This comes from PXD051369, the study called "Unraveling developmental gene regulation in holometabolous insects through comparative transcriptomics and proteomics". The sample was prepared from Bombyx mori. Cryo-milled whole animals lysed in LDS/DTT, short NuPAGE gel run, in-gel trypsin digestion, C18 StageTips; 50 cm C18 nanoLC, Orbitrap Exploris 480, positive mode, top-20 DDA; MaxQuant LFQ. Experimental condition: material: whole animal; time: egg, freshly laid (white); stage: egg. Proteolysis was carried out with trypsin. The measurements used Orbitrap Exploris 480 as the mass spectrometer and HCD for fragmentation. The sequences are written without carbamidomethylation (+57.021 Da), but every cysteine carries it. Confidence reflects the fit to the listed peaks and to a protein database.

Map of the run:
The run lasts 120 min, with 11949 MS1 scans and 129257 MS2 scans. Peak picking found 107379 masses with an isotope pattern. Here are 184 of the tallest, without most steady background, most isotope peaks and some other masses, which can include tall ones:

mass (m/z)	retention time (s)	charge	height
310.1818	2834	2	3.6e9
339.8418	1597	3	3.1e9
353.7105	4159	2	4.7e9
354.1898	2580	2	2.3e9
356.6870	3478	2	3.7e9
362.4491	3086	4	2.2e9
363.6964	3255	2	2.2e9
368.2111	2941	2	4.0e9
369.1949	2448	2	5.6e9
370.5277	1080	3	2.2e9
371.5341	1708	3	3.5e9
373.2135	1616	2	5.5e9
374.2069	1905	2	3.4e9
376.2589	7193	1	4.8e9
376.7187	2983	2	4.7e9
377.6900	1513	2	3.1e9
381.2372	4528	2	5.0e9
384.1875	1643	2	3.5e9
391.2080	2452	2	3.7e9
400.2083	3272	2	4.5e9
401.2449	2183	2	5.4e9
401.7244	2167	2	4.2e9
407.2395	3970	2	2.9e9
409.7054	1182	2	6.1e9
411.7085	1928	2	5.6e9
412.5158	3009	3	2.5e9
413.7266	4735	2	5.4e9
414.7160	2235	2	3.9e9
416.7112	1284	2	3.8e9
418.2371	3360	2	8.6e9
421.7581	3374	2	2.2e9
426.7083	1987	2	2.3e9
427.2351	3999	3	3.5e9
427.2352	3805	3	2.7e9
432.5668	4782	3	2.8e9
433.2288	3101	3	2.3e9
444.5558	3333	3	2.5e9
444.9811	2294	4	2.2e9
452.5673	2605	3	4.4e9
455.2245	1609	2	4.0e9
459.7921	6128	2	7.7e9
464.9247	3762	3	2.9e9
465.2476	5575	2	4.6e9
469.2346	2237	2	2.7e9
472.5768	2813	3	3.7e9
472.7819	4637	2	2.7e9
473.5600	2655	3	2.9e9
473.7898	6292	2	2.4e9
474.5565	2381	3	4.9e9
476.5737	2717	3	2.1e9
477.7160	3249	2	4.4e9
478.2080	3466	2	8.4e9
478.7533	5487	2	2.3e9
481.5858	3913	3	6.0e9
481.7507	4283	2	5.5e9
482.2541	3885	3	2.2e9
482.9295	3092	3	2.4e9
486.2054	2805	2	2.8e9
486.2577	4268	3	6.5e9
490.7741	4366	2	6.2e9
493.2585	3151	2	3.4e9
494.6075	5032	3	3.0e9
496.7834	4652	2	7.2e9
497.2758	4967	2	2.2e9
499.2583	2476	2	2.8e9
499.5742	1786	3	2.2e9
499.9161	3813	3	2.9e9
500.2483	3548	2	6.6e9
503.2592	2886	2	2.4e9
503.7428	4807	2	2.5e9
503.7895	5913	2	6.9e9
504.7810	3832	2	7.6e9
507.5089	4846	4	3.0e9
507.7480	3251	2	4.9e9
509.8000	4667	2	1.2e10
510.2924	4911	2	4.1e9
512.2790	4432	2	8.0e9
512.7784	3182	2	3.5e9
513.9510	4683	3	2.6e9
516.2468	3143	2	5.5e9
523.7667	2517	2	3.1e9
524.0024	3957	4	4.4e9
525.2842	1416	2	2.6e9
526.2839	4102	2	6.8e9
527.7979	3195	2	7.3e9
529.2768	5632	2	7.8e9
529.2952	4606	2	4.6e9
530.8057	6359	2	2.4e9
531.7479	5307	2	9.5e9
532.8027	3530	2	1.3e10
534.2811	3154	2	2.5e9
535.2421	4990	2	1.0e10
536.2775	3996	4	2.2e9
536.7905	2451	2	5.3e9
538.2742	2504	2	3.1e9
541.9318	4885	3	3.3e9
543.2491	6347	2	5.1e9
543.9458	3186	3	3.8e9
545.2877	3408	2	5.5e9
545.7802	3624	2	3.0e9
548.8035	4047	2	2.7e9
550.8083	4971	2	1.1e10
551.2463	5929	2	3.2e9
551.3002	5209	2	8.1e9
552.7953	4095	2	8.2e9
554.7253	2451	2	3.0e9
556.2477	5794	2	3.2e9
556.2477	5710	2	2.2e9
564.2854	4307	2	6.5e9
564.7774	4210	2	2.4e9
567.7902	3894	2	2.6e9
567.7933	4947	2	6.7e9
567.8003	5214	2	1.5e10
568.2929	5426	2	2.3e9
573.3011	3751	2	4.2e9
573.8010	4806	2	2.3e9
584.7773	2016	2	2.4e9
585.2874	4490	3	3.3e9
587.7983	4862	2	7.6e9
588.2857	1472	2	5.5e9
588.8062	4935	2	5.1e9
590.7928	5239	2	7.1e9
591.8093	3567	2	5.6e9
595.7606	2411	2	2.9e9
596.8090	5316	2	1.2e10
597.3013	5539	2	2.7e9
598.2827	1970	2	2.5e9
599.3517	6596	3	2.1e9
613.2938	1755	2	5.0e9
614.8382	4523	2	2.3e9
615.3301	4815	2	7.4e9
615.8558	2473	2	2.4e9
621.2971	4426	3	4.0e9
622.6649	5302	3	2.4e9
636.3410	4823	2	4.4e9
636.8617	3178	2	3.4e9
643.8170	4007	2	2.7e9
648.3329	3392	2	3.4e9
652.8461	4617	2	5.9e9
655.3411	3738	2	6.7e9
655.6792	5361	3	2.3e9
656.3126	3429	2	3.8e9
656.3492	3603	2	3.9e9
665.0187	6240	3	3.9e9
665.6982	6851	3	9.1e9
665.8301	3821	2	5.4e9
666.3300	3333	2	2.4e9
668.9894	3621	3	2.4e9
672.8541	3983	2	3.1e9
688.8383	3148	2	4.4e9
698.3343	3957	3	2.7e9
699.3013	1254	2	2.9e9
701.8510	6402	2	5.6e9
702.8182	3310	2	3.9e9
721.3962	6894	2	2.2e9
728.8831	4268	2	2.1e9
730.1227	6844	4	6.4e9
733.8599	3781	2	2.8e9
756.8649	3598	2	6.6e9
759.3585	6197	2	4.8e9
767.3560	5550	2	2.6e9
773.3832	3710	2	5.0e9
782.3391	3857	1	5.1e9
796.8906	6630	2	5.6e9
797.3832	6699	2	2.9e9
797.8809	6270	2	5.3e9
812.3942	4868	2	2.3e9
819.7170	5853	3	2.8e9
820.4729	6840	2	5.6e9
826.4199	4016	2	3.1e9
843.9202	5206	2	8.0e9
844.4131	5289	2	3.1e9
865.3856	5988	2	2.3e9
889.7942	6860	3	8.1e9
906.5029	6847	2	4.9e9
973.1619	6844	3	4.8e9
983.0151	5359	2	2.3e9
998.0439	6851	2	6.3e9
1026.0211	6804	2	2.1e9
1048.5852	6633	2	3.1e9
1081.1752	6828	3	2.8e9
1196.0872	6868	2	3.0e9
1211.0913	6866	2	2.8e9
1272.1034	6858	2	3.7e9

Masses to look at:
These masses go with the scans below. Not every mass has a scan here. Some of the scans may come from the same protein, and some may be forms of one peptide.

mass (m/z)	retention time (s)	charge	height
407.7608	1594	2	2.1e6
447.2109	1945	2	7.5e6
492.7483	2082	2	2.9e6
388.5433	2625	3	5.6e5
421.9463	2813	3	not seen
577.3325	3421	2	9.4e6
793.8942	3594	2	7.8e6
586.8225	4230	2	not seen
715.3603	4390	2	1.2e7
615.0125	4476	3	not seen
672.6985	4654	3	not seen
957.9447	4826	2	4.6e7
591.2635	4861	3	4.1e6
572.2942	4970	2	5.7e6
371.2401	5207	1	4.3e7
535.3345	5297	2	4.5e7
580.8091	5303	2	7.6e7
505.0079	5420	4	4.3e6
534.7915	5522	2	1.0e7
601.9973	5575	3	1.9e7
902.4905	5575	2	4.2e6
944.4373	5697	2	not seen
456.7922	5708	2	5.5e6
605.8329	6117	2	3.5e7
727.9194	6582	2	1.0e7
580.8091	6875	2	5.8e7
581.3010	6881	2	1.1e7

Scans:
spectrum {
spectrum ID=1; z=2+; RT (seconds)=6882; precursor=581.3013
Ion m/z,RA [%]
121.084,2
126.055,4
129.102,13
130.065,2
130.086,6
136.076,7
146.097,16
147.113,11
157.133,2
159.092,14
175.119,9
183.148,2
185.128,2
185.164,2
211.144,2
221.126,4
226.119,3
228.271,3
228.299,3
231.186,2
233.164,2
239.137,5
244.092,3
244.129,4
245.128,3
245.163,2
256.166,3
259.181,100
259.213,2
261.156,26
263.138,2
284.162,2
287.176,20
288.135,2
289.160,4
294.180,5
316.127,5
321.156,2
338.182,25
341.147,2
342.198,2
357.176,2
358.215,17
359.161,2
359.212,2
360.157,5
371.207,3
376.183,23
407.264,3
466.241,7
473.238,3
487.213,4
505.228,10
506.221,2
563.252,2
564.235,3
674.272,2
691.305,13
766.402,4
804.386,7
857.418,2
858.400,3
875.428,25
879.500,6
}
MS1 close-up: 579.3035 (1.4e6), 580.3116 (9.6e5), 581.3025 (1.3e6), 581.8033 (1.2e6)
Call: FIPLWEN(+0.98)NK
Posterior probability: 60%
Also possible: FIPLWENN(+0.98)K (35%)
Peak identities under the best match: 147.11 [y1], 376.18 [y3], 505.23 [y4], 691.31 [y5], 804.39 [y6], 261.16 [b2], 358.22 [b3], 129.10 [y1-H2O], 130.09 [y1-NH3], 244.13 [y2-NH3], 359.16 [y3-NH3], 487.21 [y4-H2O], 674.27 [y5-NH3], 233.16 [a2], 159.09 [imm. W]

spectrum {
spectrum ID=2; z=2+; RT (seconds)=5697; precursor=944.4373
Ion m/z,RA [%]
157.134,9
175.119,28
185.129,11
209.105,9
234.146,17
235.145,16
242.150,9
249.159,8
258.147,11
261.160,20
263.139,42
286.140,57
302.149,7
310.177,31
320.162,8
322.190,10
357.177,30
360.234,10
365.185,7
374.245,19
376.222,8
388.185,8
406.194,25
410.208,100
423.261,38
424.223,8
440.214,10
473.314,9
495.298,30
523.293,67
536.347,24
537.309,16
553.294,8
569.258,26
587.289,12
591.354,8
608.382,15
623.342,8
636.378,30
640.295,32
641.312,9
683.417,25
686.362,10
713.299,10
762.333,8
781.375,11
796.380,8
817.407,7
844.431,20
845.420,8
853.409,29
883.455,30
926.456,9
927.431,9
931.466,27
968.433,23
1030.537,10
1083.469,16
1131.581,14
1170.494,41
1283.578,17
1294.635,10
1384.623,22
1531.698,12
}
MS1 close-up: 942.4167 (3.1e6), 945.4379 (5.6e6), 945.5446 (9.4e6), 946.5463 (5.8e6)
Call: DGLAFTLSDN(+0.98)GGVAYGDSK
Posterior probability: 99%
Peak identities: 234.15 [y2], 406.19 [y4], 569.26 [y5], 640.30 [y6], 796.38 [y8], 853.41 [y9], 968.43 [y10], 1083.47 [y11], 1170.49 [y12], 1283.58 [y13], 1384.62 [y14], 1531.70 [y15], 286.14 [b3], 357.18 [b4], 388.19 [y4-H2O], 587.29 [b6-H2O], 258.15 [a3], 242.15 [int. GLA], 302.15 [int. AFT-H2O], 320.16 [int. AFT]

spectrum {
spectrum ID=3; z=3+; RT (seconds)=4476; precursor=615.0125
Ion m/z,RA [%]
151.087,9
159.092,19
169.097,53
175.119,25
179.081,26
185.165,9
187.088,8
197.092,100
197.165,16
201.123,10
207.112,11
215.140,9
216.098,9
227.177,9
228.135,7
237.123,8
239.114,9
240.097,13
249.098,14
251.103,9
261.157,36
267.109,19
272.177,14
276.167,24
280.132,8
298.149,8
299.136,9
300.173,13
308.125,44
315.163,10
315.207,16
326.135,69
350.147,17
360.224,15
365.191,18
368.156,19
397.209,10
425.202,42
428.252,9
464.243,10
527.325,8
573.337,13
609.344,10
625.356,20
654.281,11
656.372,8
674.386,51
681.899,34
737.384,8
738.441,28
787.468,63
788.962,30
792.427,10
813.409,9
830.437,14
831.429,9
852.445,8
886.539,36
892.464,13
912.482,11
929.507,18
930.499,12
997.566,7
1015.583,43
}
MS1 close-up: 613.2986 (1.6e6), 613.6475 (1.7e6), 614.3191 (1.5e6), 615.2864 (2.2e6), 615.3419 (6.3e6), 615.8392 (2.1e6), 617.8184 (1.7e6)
Call: (+42.01)-SHTILLVQPGPRPETR
Posterior probability: 90%
Peak identities: 175.12 [y1], 276.17 [y2], 625.36 [y11++], 681.90 [y12++], 738.44 [y13++], 788.96 [y14++], 267.11 [b2], 368.16 [b3], 892.46 [y8-NH3], 249.10 [b2-H2O], 350.15 [b3-H2O], 239.11 [a2]

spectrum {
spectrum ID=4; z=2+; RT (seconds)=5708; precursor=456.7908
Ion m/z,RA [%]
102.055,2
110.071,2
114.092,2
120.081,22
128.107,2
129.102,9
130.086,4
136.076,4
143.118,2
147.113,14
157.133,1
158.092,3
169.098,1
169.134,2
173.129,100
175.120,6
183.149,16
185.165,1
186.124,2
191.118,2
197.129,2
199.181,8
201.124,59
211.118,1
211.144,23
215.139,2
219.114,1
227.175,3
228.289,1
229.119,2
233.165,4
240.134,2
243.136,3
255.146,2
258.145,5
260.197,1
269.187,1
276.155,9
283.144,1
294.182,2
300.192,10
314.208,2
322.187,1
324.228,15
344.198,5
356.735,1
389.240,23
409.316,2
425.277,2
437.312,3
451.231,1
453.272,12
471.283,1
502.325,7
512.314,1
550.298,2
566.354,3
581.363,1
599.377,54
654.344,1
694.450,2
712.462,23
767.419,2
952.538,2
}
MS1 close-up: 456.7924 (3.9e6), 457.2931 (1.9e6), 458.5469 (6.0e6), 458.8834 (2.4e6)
Call: SLLPILEK
Posterior probability: 99%
Peak identities: 147.11 [y1], 276.16 [y2], 389.24 [y3], 502.33 [y4], 599.38 [y5], 300.19 [y5++], 712.46 [y6], 356.74 [y6++], 201.12 [b2], 314.21 [b3], 129.10 [y1-H2O], 130.09 [y1-NH3], 258.15 [y2-H2O], 581.36 [y5-H2O], 694.45 [y6-H2O], 173.13 [a2], 183.15 [int. LP-CO], 199.18 [int. LL-CO], 211.14 [int. LP], 215.14 [int. LE-CO], 227.18 [int. LL], 243.14 [int. LE], 324.23 [int. LLP], 437.31 [int. LLPI], 453.27 [int. PILE], 102.06 [imm. E]

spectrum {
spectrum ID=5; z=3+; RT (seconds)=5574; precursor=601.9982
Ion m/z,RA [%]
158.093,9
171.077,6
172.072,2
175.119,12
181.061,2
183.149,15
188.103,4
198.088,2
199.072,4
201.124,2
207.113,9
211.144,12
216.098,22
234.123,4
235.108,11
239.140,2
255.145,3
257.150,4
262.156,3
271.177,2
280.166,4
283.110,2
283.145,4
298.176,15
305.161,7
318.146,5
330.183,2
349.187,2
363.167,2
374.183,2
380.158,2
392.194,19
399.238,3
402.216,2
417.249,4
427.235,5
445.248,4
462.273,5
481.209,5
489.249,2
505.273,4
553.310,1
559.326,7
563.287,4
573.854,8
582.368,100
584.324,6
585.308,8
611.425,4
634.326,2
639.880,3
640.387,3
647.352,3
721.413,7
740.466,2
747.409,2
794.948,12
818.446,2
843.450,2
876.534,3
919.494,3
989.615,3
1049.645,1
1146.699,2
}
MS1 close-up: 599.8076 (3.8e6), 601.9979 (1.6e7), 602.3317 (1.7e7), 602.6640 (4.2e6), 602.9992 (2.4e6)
Call: TNFYDPGLREPLIIR
Posterior probability: 99%
Peak identities: 175.12 [y1], 611.43 [y5], 740.47 [y6], 582.37 [y10++], 639.88 [y11++], 721.41 [y12++], 794.95 [y13++], 216.10 [b2], 363.17 [b3], 158.09 [y1-NH3], 271.18 [y2-NH3], 1049.65 [y9-NH3], 1146.70 [y10-NH3], 573.85 [y10-NH3++], 843.45 [y14-NH3++], 198.09 [b2-H2O], 199.07 [b2-NH3], 188.10 [a2], 183.15 [int. PL-CO], 211.14 [int. PL], 399.24 [int. LRE], 553.31 [int. PGLRE], 640.39 [y11++ 13C]

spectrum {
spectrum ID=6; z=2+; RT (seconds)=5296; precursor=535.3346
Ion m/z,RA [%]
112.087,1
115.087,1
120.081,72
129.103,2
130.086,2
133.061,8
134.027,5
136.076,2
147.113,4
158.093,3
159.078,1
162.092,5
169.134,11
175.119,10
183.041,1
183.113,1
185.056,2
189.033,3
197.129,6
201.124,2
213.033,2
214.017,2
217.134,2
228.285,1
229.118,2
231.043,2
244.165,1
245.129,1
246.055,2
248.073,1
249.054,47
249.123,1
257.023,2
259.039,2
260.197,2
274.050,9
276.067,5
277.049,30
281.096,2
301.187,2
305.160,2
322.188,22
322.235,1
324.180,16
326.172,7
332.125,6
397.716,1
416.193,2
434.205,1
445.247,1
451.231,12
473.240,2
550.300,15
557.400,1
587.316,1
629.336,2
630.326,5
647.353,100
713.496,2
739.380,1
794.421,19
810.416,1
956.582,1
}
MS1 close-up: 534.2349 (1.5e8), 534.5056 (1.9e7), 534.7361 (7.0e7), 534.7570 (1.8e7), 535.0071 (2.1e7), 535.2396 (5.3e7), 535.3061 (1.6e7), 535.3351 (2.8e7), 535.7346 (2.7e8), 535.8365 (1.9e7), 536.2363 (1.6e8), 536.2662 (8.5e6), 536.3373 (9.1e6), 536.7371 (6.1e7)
Call: LDQGVALILK
Posterior probability: 90%
Peak identities: 147.11 [y1], 260.20 [y2], 557.40 [y5], 713.50 [y7], 956.58 [y9], 229.12 [b2], 129.10 [y1-H2O], 130.09 [y1-NH3], 201.12 [a2]
Likely co-fragmented peptide: DCFPVEFR/2 at m/z 535.24, with 175.12 [y1], 276.07 [b2], 322.19 [y2], 451.23 [y3], 550.30 [y4], 647.35 [y5], 794.42 [y6]

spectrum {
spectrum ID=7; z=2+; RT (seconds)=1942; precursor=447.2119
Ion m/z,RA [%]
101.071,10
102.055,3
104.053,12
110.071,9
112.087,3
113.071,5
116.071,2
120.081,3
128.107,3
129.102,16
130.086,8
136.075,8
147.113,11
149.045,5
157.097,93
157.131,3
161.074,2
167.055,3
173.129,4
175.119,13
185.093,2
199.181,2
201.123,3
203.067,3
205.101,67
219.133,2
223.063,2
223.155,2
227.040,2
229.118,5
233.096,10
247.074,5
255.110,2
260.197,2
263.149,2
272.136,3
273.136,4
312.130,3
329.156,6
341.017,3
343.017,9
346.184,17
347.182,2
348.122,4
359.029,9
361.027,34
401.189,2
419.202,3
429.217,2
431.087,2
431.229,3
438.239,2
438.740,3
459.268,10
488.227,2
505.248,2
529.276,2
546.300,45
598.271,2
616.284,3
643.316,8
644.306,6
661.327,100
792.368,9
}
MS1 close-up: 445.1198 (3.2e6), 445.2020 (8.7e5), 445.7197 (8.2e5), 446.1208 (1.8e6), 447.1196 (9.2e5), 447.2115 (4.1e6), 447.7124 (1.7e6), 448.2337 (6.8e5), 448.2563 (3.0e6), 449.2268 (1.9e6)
Call: TMDSLGNR
Posterior probability: 99%
Peak identities: 175.12 [y1], 346.18 [y3], 459.27 [y4], 546.30 [y5], 661.33 [y6], 792.37 [y7], 233.10 [b2], 348.12 [b3], 272.14 [y2-NH3], 329.16 [y3-NH3], 529.28 [y5-NH3], 643.32 [y6-H2O], 644.31 [y6-NH3], 205.10 [a2], 173.13 [int. SL-CO], 201.12 [int. SL], 203.07 [int. DS], 247.07 [int. MD], 104.05 [imm. M], 112.09 [imm. R-NH3]

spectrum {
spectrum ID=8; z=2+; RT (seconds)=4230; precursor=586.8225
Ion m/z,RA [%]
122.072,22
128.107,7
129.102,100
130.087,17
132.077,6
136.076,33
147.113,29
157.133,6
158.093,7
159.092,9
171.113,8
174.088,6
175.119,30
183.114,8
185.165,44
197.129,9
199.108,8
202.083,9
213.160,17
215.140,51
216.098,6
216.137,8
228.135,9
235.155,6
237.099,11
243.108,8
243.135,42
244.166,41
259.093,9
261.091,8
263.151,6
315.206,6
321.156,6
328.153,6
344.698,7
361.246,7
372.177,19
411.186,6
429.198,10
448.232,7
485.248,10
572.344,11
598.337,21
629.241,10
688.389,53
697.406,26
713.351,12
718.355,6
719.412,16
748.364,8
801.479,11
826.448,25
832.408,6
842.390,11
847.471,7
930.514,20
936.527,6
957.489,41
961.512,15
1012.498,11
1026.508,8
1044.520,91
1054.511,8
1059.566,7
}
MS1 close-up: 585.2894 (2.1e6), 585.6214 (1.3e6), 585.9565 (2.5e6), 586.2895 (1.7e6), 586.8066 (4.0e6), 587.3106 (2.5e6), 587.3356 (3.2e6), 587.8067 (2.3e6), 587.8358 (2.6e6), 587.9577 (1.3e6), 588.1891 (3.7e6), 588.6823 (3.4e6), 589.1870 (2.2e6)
Call: LEELPTETLK
Posterior probability: 99%
Peak identities: 147.11 [y1], 361.25 [y3], 688.39 [y6], 344.70 [y6++], 801.48 [y7], 930.51 [y8], 1059.57 [y9], 243.14 [b2], 372.18 [b3], 129.10 [y1-H2O], 130.09 [y1-NH3], 215.14 [a2], 328.15 [int. PTE], 429.20 [int. PTET]
Likely co-fragmented peptide: LNEEMEGLEAGHWSR/3 at m/z 586.60, with 175.12 [y1], 228.14 [b2], 448.23 [y3], 713.35 [y6], 842.39 [y7], 1012.50 [y9]

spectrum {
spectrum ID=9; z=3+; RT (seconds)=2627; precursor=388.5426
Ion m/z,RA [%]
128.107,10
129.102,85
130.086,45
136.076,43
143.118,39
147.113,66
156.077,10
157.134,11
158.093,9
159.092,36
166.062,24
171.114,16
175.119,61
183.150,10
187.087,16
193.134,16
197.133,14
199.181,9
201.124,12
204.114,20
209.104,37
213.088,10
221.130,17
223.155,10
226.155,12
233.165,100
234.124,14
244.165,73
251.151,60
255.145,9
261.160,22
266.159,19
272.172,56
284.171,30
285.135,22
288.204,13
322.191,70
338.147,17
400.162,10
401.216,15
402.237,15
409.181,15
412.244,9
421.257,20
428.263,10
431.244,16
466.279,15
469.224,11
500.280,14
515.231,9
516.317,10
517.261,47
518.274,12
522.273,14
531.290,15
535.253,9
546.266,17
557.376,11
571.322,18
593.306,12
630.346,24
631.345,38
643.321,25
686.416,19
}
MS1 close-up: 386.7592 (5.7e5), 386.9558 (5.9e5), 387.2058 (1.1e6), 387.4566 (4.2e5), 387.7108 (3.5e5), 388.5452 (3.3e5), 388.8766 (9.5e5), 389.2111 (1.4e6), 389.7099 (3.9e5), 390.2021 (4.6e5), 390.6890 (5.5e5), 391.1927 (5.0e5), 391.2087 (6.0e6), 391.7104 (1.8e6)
Call: AHEALAAVEPR
Posterior probability: 99%
Peak identities: 175.12 [y1], 272.17 [y2], 401.22 [y3], 500.28 [y4], 571.32 [y5], 209.10 [b2], 338.15 [b3], 409.18 [b4], 522.27 [b5], 593.31 [b6], 158.09 [y1-NH3], 255.15 [y2-NH3]

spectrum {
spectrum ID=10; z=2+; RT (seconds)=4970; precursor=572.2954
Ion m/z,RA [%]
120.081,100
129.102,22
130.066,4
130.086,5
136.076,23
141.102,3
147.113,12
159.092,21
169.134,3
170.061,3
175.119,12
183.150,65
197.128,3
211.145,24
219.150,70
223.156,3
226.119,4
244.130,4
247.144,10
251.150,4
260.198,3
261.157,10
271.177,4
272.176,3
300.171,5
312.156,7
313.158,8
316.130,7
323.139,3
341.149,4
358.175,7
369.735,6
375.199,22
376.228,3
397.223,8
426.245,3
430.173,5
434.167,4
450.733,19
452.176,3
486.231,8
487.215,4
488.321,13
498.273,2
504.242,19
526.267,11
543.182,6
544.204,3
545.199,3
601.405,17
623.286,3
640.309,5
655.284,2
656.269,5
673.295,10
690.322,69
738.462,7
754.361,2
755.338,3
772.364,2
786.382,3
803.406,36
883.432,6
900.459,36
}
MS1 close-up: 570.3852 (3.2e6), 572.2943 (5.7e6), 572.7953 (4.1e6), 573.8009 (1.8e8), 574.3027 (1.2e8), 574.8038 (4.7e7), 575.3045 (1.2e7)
Call: unassigned

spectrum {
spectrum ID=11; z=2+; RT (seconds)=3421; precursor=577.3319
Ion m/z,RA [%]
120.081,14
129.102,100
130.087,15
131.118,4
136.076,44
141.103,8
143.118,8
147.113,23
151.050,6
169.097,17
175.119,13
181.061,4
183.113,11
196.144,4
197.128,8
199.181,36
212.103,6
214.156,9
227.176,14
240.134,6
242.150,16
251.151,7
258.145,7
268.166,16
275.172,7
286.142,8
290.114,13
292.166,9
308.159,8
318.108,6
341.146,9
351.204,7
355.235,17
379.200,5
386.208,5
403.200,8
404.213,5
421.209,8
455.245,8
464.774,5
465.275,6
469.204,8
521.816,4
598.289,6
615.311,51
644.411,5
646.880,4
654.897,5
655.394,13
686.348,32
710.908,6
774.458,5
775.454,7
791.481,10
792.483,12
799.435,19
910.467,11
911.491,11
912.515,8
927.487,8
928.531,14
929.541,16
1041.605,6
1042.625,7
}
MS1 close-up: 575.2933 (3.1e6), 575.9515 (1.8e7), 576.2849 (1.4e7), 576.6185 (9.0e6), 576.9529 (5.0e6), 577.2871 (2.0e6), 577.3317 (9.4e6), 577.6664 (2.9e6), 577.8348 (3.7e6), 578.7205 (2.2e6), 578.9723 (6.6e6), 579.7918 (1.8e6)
Call: ILQIAPNEQK
Posterior probability: 99%
Peak identities: 147.11 [y1], 275.17 [y2], 404.21 [y3], 615.31 [y5], 308.16 [y5++], 686.35 [y6], 799.44 [y7], 927.49 [y8], 227.18 [b2], 355.24 [b3], 129.10 [y1-H2O], 130.09 [y1-NH3], 258.15 [y2-NH3], 386.21 [y3-H2O], 598.29 [y5-NH3], 910.47 [y8-NH3], 455.25 [y8-H2O++], 199.18 [a2], 341.15 [int. PNE], 469.20 [int. PNEQ]

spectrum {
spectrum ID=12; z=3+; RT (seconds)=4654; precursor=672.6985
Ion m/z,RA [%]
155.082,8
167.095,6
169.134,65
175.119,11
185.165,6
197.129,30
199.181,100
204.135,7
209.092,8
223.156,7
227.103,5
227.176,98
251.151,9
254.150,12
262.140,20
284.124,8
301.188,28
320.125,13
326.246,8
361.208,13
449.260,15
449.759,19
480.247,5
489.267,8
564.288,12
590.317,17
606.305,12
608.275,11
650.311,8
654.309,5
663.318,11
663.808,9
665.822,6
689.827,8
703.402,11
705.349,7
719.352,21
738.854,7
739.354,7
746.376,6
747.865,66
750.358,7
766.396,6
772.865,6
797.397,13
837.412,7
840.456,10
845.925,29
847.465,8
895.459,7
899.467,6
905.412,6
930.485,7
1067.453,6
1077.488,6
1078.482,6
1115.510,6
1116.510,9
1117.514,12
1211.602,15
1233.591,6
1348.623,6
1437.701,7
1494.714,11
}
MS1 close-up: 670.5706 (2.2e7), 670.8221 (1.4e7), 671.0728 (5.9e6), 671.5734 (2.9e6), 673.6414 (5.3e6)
Call: LIVPVGPEGGEQHLTQVDK
Posterior probability: 99%
Peak identities: 262.14 [y2], 361.21 [y3], 489.27 [y4], 590.32 [y5], 703.40 [y6], 840.46 [y7], 1211.60 [y11], 606.31 [y11++], 1437.70 [y13], 719.35 [y13++], 1494.71 [y14], 747.87 [y14++], 797.40 [y15++], 845.93 [y16++], 564.29 [y16+++], 895.46 [y17++], 227.18 [b2], 326.25 [b3], 738.85 [y14-H2O++], 739.35 [y14-NH3++], 837.41 [y16-NH3++], 199.18 [a2], 155.08 [int. GP], 169.13 [int. VP-CO], 197.13 [int. VP], 209.09 [int. PE-H2O], 223.16 [int. HL-CO], 227.10 [int. PE], 251.15 [int. HL], 254.15 [int. PVG], 284.12 [int. GPE], 480.25 [int. PVGPE]

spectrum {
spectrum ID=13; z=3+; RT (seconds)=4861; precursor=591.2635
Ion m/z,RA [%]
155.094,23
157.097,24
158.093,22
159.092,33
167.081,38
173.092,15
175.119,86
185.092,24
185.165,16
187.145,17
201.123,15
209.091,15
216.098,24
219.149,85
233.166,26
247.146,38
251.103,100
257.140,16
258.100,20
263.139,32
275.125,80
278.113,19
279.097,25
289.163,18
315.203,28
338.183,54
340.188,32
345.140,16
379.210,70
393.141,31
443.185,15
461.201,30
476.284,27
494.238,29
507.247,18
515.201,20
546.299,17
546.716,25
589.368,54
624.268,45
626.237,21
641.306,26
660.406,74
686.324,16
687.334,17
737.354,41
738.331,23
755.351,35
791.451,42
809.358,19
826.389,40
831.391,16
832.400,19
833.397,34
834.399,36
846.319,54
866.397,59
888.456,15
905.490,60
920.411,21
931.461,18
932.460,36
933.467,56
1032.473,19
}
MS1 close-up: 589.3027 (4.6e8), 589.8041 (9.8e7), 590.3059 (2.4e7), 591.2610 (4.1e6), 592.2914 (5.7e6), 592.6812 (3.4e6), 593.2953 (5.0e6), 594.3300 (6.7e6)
Call: NGDHMAYGVANFDGFR via the M+1 peak
Posterior probability: 99%
Peak identities: 175.12 [y1], 379.21 [y3], 494.24 [y4], 641.31 [y5], 755.35 [y6], 826.39 [y7], 626.24 [b6], 846.32 [b8], 158.09 [y1-NH3], 738.33 [y6-NH3], 809.36 [y7-NH3]

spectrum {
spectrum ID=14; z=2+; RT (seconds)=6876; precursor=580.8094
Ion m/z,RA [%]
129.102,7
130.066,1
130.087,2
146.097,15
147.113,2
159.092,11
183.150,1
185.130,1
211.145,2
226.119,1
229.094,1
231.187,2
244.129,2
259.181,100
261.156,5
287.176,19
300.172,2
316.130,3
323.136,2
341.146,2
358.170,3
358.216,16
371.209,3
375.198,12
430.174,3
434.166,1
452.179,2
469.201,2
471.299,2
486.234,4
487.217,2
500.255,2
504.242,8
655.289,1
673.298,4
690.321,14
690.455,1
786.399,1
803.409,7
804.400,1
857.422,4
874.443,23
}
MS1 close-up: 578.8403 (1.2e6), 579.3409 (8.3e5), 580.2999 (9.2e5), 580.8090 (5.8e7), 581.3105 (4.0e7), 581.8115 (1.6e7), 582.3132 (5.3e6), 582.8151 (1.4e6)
Call: FIPLWENNK
Posterior probability: 99%
Peak identities: 147.11 [y1], 375.20 [y3], 504.24 [y4], 690.32 [y5], 803.41 [y6], 261.16 [b2], 358.22 [b3], 471.30 [b4], 129.10 [y1-H2O], 130.09 [y1-NH3], 244.13 [y2-NH3], 358.17 [y3-NH3], 486.23 [y4-H2O], 487.22 [y4-NH3], 673.30 [y5-NH3], 430.17 [int. WEN], 159.09 [imm. W]

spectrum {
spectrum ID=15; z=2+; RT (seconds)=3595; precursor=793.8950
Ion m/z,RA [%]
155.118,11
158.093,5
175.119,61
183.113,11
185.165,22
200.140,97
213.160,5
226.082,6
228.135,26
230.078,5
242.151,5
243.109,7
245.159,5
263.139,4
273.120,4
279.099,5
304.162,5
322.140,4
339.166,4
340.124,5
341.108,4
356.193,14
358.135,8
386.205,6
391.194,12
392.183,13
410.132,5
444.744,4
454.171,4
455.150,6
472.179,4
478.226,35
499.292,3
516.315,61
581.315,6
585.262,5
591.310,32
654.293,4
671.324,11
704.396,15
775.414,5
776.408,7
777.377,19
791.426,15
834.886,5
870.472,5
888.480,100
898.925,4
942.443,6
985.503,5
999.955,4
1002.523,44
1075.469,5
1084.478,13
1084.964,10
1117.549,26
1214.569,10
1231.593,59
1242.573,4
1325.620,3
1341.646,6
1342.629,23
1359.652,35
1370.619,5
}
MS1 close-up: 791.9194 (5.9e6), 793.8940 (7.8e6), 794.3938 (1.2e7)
Call: NIQNDNPSLLSSER
Posterior probability: 99%
Peak identities: 175.12 [y1], 304.16 [y2], 391.19 [y3], 478.23 [y4], 591.31 [y5], 704.40 [y6], 791.43 [y7], 888.48 [y8], 444.74 [y8++], 1002.52 [y9], 1117.55 [y10], 1231.59 [y11], 1359.65 [y12], 228.14 [b2], 356.19 [b3], 585.26 [b5], 158.09 [y1-NH3], 870.47 [y8-H2O], 985.50 [y9-NH3], 1214.57 [y11-NH3], 1341.65 [y12-H2O], 1342.63 [y12-NH3], 671.32 [y12-H2O++], 339.17 [b3-NH3], 200.14 [a2], 230.08 [int. ND], 242.15 [int. IQ], 243.11 [int. QN], 358.14 [int. QND], 472.18 [int. QNDN]

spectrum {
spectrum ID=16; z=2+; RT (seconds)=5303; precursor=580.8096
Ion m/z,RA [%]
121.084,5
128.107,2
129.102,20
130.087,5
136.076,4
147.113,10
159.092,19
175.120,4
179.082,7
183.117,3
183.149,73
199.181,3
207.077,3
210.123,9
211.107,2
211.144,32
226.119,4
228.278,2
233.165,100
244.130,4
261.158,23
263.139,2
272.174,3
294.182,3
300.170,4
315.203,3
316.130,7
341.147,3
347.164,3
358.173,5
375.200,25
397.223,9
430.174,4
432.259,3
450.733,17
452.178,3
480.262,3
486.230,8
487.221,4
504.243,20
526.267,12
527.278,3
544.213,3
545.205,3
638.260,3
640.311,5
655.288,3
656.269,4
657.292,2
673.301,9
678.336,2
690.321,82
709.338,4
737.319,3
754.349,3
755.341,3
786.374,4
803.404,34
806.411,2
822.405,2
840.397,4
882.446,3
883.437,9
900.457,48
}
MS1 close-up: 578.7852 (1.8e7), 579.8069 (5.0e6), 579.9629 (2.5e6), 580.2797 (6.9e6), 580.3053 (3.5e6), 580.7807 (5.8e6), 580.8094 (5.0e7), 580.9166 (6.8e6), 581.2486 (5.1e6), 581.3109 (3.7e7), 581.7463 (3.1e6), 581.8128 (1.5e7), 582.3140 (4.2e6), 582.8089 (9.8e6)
Same precursor as scan 14, but 26 min earlier. Recurring here: scan 14's b2, y1, y3, y4, y5 and y6.
Call: FIPLWENNK
Posterior probability: 99%
Peak identities: 147.11 [y1], 375.20 [y3], 504.24 [y4], 690.32 [y5], 803.40 [y6], 450.73 [y7++], 261.16 [b2], 900.46 [b7], 129.10 [y1-H2O], 130.09 [y1-NH3], 244.13 [y2-NH3], 358.17 [y3-NH3], 486.23 [y4-H2O], 487.22 [y4-NH3], 673.30 [y5-NH3], 786.37 [y6-NH3], 882.45 [b7-H2O], 883.44 [b7-NH3], 233.17 [a2], 183.15 [int. IP-CO], 211.14 [int. IP], 272.17 [int. LW-CO], 300.17 [int. LW], 316.13 [int. WE], 397.22 [int. PLW], 430.17 [int. WEN], 526.27 [int. PLWE], 544.21 [int. WENN], 640.31 [int. PLWEN], 754.35 [int. PLWENN], 159.09 [imm. W]

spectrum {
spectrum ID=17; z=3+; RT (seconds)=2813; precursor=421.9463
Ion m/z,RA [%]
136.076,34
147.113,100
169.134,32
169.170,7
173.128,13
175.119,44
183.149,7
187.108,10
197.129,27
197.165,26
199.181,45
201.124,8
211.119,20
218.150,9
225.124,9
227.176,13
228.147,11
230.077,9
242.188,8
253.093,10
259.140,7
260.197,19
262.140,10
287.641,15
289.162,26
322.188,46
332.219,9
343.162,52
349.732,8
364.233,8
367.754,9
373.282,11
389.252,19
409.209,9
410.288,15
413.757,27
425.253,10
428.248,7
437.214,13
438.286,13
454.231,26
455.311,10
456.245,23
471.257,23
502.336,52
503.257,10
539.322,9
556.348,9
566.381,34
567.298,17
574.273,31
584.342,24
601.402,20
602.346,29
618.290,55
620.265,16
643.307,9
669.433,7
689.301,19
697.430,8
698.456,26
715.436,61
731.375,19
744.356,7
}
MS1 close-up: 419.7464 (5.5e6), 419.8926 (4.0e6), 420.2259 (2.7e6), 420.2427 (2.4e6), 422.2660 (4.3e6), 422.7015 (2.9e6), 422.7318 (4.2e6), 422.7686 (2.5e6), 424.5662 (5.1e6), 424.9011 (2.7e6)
Call: ARPLKPVIITR
Posterior probability: 99%
Peak identities: 175.12 [y1], 389.25 [y3], 502.34 [y4], 601.40 [y5], 698.46 [y6], 349.73 [y6++], 228.15 [b2], 438.29 [b4], 566.38 [b5], 332.22 [b6++], 259.14 [y2-NH3], 211.12 [b2-NH3], 410.29 [a4]

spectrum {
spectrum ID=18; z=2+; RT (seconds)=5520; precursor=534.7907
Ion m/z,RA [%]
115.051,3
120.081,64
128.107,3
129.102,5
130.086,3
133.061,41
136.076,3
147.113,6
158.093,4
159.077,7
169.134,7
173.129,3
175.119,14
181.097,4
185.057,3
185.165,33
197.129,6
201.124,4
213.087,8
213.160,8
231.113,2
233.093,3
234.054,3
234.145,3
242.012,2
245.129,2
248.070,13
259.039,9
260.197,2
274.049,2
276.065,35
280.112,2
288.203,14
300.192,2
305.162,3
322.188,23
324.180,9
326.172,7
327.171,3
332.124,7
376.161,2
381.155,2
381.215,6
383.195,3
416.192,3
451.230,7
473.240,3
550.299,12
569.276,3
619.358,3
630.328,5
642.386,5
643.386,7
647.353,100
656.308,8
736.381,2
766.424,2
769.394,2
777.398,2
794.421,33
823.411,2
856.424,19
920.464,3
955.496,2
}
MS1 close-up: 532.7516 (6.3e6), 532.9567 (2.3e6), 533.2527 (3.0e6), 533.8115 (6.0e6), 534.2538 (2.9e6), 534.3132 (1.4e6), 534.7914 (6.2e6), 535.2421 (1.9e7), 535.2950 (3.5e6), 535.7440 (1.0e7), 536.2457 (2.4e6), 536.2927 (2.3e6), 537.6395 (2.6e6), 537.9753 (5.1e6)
Call: LVSLSGMFSK
Posterior probability: 99%
Peak identities: 147.11 [y1], 234.15 [y2], 381.22 [y3], 569.28 [y5], 656.31 [y6], 769.39 [y7], 856.42 [y8], 955.50 [y9], 213.16 [b2], 300.19 [b3], 129.10 [y1-H2O], 130.09 [y1-NH3], 185.17 [a2], 120.08 [imm. F]
Likely co-fragmented peptide: DCFPVEFR/2 at m/z 535.24, with 175.12 [y1], 276.07 [b2], 322.19 [y2], 451.23 [y3], 550.30 [y4], 647.35 [y5], 794.42 [y6]

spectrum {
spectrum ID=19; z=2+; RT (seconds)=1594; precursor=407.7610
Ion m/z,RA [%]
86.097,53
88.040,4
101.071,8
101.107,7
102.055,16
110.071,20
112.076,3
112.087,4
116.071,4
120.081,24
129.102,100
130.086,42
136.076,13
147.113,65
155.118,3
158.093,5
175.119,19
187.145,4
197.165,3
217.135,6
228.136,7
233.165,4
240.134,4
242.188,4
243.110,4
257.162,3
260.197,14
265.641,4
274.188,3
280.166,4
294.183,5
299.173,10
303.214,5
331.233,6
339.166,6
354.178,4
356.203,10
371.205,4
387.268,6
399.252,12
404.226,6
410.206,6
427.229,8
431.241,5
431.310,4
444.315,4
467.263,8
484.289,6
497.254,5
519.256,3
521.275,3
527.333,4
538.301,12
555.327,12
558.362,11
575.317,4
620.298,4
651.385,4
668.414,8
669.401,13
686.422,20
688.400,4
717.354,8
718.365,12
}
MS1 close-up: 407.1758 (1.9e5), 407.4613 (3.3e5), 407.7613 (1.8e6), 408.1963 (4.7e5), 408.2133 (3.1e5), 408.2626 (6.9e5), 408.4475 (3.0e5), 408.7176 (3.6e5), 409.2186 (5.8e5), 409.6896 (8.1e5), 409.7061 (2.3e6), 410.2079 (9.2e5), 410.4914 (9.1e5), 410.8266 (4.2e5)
Call: KQNLALK
Posterior probability: 99%
Peak identities: 147.11 [y1], 260.20 [y2], 331.23 [y3], 444.32 [y4], 558.36 [y5], 686.42 [y6], 257.16 [b2], 371.21 [b3], 484.29 [b4], 555.33 [b5], 668.41 [b6], 129.10 [y1-H2O], 130.09 [y1-NH3], 242.19 [y2-H2O], 669.40 [y6-NH3], 240.13 [b2-NH3], 354.18 [b3-NH3], 467.26 [b4-NH3], 538.30 [b5-NH3], 651.39 [b6-NH3], 101.11 [a1], 527.33 [a5], 399.25 [precursor-NH3++], 228.14 [int. NL], 243.11 [int. QN], 299.17 [int. NLA], 427.23 [int. QNLA], 86.10 [imm. L/I], 101.07 [imm. Q]

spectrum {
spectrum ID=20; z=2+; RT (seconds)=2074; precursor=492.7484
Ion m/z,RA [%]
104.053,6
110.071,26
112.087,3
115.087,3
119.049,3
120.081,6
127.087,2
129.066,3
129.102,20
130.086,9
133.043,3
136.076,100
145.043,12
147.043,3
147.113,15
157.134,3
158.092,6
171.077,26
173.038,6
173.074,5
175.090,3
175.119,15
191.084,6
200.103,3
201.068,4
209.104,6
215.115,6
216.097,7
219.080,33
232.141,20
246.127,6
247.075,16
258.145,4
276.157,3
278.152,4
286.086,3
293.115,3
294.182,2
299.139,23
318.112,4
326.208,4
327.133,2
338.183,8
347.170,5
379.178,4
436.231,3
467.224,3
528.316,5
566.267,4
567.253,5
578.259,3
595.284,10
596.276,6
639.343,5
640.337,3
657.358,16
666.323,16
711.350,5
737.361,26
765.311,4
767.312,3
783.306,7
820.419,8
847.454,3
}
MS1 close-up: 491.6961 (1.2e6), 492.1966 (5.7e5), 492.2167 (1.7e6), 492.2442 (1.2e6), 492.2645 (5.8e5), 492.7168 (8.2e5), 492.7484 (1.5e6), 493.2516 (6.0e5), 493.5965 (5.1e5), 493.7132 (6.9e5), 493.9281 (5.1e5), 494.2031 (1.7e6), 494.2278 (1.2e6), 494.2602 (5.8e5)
Call: HANLCLEK
Posterior probability: 90%
Peak identities: 147.11 [y1], 276.16 [y2], 209.10 [b2], 436.23 [b4], 129.10 [y1-H2O], 130.09 [y1-NH3], 258.15 [y2-H2O], 578.26 [b5-H2O], 110.07 [imm. H], 133.04 [imm. C(cam)]

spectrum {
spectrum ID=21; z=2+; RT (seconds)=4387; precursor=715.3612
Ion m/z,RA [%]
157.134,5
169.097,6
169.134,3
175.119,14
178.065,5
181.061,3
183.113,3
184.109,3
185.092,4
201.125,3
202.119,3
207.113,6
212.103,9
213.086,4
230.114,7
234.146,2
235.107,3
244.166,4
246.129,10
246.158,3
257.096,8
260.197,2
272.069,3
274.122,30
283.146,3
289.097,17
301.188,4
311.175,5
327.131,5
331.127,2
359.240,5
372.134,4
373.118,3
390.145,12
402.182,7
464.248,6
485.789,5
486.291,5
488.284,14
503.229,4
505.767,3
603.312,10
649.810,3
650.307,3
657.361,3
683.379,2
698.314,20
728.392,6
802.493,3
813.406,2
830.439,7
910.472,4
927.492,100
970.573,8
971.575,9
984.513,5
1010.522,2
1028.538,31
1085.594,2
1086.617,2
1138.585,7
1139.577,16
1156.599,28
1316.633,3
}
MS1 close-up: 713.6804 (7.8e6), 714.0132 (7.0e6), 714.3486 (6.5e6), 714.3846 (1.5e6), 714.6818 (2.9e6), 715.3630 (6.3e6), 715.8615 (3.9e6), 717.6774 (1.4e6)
Call: ICQTPNIDELAR
Posterior probability: 99%
Peak identities: 175.12 [y1], 246.16 [y2], 359.24 [y3], 488.28 [y4], 603.31 [y5], 830.44 [y7], 927.49 [y8], 464.25 [y8++], 1028.54 [y9], 1156.60 [y10], 1316.63 [y11], 274.12 [b2], 402.18 [b3], 503.23 [b4], 813.41 [y7-NH3], 910.47 [y8-NH3], 1010.52 [y9-H2O], 505.77 [y9-H2O++], 1138.59 [y10-H2O], 1139.58 [y10-NH3], 649.81 [y11-H2O++], 650.31 [y11-NH3++], 246.13 [a2], 184.11 [int. PN-CO], 202.12 [int. QT-CO], 212.10 [int. PN], 230.11 [int. QT], 289.10 [int. CQ], 372.13 [int. CQT-H2O], 390.15 [int. CQT]

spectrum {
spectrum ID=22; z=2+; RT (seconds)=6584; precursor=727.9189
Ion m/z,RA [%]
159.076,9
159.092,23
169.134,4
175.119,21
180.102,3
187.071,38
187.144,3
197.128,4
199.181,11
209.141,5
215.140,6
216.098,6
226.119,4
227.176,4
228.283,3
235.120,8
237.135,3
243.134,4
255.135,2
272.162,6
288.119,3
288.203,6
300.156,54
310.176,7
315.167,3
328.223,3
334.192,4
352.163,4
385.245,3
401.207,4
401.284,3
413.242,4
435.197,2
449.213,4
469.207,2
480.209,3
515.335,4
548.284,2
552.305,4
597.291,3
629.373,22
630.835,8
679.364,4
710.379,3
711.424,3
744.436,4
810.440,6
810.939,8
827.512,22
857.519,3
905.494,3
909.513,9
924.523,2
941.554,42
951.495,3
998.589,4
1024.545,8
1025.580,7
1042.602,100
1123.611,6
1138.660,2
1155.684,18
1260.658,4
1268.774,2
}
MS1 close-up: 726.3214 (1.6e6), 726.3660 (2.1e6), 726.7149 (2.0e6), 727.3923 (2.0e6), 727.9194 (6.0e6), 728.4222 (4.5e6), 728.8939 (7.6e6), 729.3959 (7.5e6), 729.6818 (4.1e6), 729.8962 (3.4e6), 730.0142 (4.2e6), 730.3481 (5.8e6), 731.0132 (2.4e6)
Call: GELITNVVNNLIR
Posterior probability: 99%
Peak identities: 175.12 [y1], 288.20 [y2], 401.28 [y3], 515.34 [y4], 629.37 [y5], 827.51 [y7], 941.55 [y8], 1042.60 [y9], 1155.68 [y10], 1268.77 [y11], 187.07 [b2], 300.16 [b3], 413.24 [b4], 924.52 [y8-NH3], 1025.58 [y9-NH3], 1138.66 [y10-NH3], 710.38 [b7-NH3], 159.08 [a2], 272.16 [a3], 385.25 [a4], 187.14 [int. IT-CO], 197.13 [int. IT-H2O], 199.18 [int. LI-CO], 215.14 [int. IT], 216.10 [int. TN], 227.18 [int. LI], 243.13 [int. EL], 315.17 [int. TNV], 328.22 [int. LIT]

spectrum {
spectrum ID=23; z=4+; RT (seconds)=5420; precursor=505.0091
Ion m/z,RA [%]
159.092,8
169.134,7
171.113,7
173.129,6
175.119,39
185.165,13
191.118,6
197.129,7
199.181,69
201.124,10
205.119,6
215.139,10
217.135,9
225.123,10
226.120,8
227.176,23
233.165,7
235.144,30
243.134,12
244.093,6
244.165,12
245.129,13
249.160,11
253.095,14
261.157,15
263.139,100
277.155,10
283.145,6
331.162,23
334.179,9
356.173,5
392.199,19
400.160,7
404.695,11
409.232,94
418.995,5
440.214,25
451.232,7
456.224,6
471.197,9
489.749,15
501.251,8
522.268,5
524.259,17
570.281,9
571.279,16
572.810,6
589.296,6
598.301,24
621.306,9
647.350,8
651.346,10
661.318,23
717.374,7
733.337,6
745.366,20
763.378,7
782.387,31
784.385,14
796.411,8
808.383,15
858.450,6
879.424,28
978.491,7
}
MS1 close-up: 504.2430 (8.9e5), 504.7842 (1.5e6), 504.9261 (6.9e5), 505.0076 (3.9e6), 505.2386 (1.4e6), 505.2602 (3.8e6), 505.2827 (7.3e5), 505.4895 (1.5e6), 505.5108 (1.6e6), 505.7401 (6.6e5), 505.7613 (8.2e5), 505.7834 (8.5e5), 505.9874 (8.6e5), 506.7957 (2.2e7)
Call: ENKPFFLYVAFHDPHR
Posterior probability: 99%
Peak identities: 175.12 [y1], 409.23 [y3], 205.12 [y3++], 524.26 [y4], 661.32 [y5], 331.16 [y5++], 808.38 [y6], 404.70 [y6++], 879.42 [y7], 440.21 [y7++], 978.49 [y8], 489.75 [y8++], 571.28 [y9++], 244.09 [b2], 763.38 [b6], 451.23 [b4-H2O], 226.12 [b4-H2O++], 598.30 [b5-H2O], 745.37 [b6-H2O], 858.45 [b7-H2O], 171.11 [int. VA], 217.14 [int. PF-CO], 235.14 [int. YV-CO], 245.13 [int. PF], 249.16 [int. LY-CO], 253.10 [int. HD], 263.14 [int. YV], 277.16 [int. LY], 334.18 [int. YVA], 356.17 [int. AFH], 392.20 [int. PFF], 400.16 [int. FHD], 471.20 [int. AFHD]

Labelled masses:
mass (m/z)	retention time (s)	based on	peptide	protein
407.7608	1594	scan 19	KQNLALK	Uncharacterized protein (A0A8R2DMK0)
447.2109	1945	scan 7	TMDSLGNR	Uncharacterized protein (A0A8R2DMK0)
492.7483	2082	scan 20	HANLCLEK	protein O-GlcNAc transferase (A0A8R2AIZ8)
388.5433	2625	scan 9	AHEALAAVEPR	Signal recognition particle subunit SRP72 (A0A8R2M5E1)
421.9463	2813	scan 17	ARPLKPVIITR	Immunoglobulin-binding protein 1 (A0A8R1WH03)
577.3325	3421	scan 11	ILQIAPNEQK	Signal recognition particle subunit SRP72 (A0A8R2M5E1)
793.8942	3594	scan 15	NIQNDNPSLLSSER	Protein-L-isoaspartate O-methyltransferase (Q2F5Q4)
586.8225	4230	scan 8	LEELPTETLK	Immunoglobulin-binding protein 1 (A0A8R1WH03)
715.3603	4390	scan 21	ICQTPNIDELAR	N-sulfoglucosamine sulfohydrolase (A0A8R2AMQ8)
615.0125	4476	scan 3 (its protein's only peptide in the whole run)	(+42.01)-SHTILLVQPGPRPETR	Enhancer of rudimentary homolog (A0A8R1WJT1) (rests on one peptide)
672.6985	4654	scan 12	LIVPVGPEGGEQHLTQVDK	Protein-L-isoaspartate O-methyltransferase (Q2F5Q4)
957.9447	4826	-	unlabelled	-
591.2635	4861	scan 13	NGDHMAYGVANFDGFR via the M+1 peak	Uncharacterized protein (A0A8R2DMK0)
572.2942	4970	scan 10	unlabelled	-
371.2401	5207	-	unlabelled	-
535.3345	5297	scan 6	LDQGVALILK	N-sulfoglucosamine sulfohydrolase (A0A8R2AMQ8)
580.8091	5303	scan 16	FIPLWENNK	Uncharacterized protein (A0A8R2DMK0)
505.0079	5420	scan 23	ENKPFFLYVAFHDPHR	N-sulfoglucosamine sulfohydrolase (A0A8R2AMQ8)
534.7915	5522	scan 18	LVSLSGMFSK	Immunoglobulin-binding protein 1 (A0A8R1WH03)
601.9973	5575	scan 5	TNFYDPGLREPLIIR	N-sulfoglucosamine sulfohydrolase (A0A8R2AMQ8)
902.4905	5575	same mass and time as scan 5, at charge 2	TNFYDPGLREPLIIR	N-sulfoglucosamine sulfohydrolase (A0A8R2AMQ8)
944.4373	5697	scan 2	DGLAFTLSDN(+0.98)GGVAYGDSK	Uncharacterized protein (A0A8R2DMK0)
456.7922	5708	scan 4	SLLPILEK	N-sulfoglucosamine sulfohydrolase (A0A8R2AMQ8)
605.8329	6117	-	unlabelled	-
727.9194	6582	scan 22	GELITNVVNNLIR	Uncharacterized protein (A0A8R2DMK0)
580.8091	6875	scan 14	FIPLWENNK	Uncharacterized protein (A0A8R2DMK0)
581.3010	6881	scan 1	FIPLWEN(+0.98)NK (site uncertain)	Uncharacterized protein (A0A8R2DMK0)

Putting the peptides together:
- Scans 1, 2, 7, 13, 14, 16, 19 and 22: 6 peptides of Uncharacterized protein (101746510, A0A8R2DMK0). These scans cover residues 56-68, 114-132, 143-151, 162-168, 174-189 and 221-228 of its 251 residues.
- Scans 4, 5, 6, 21 and 23: 5 peptides of N-sulfoglucosamine sulfohydrolase (A0A8R2AMQ8). These scans cover residues 47-58, 172-187, 251-260, 288-302 and 349-356 of its 514 residues.
- Scans 8, 17 and 18: 3 peptides of Immunoglobulin-binding protein 1 (101741766, A0A8R1WH03). These scans cover residues 58-67, 71-80 and 236-246 of its 342 residues.
- Scans 9 and 11: 2 peptides of Signal recognition particle subunit SRP72 (A0A8R2M5E1). These scans cover residues 35-44 and 457-467 of its 647 residues.
- Scans 12 and 15: 2 peptides of Protein-L-isoaspartate O-methyltransferase (692947, Q2F5Q4). These scans cover residues 144-157 and 201-219 of its 249 residues.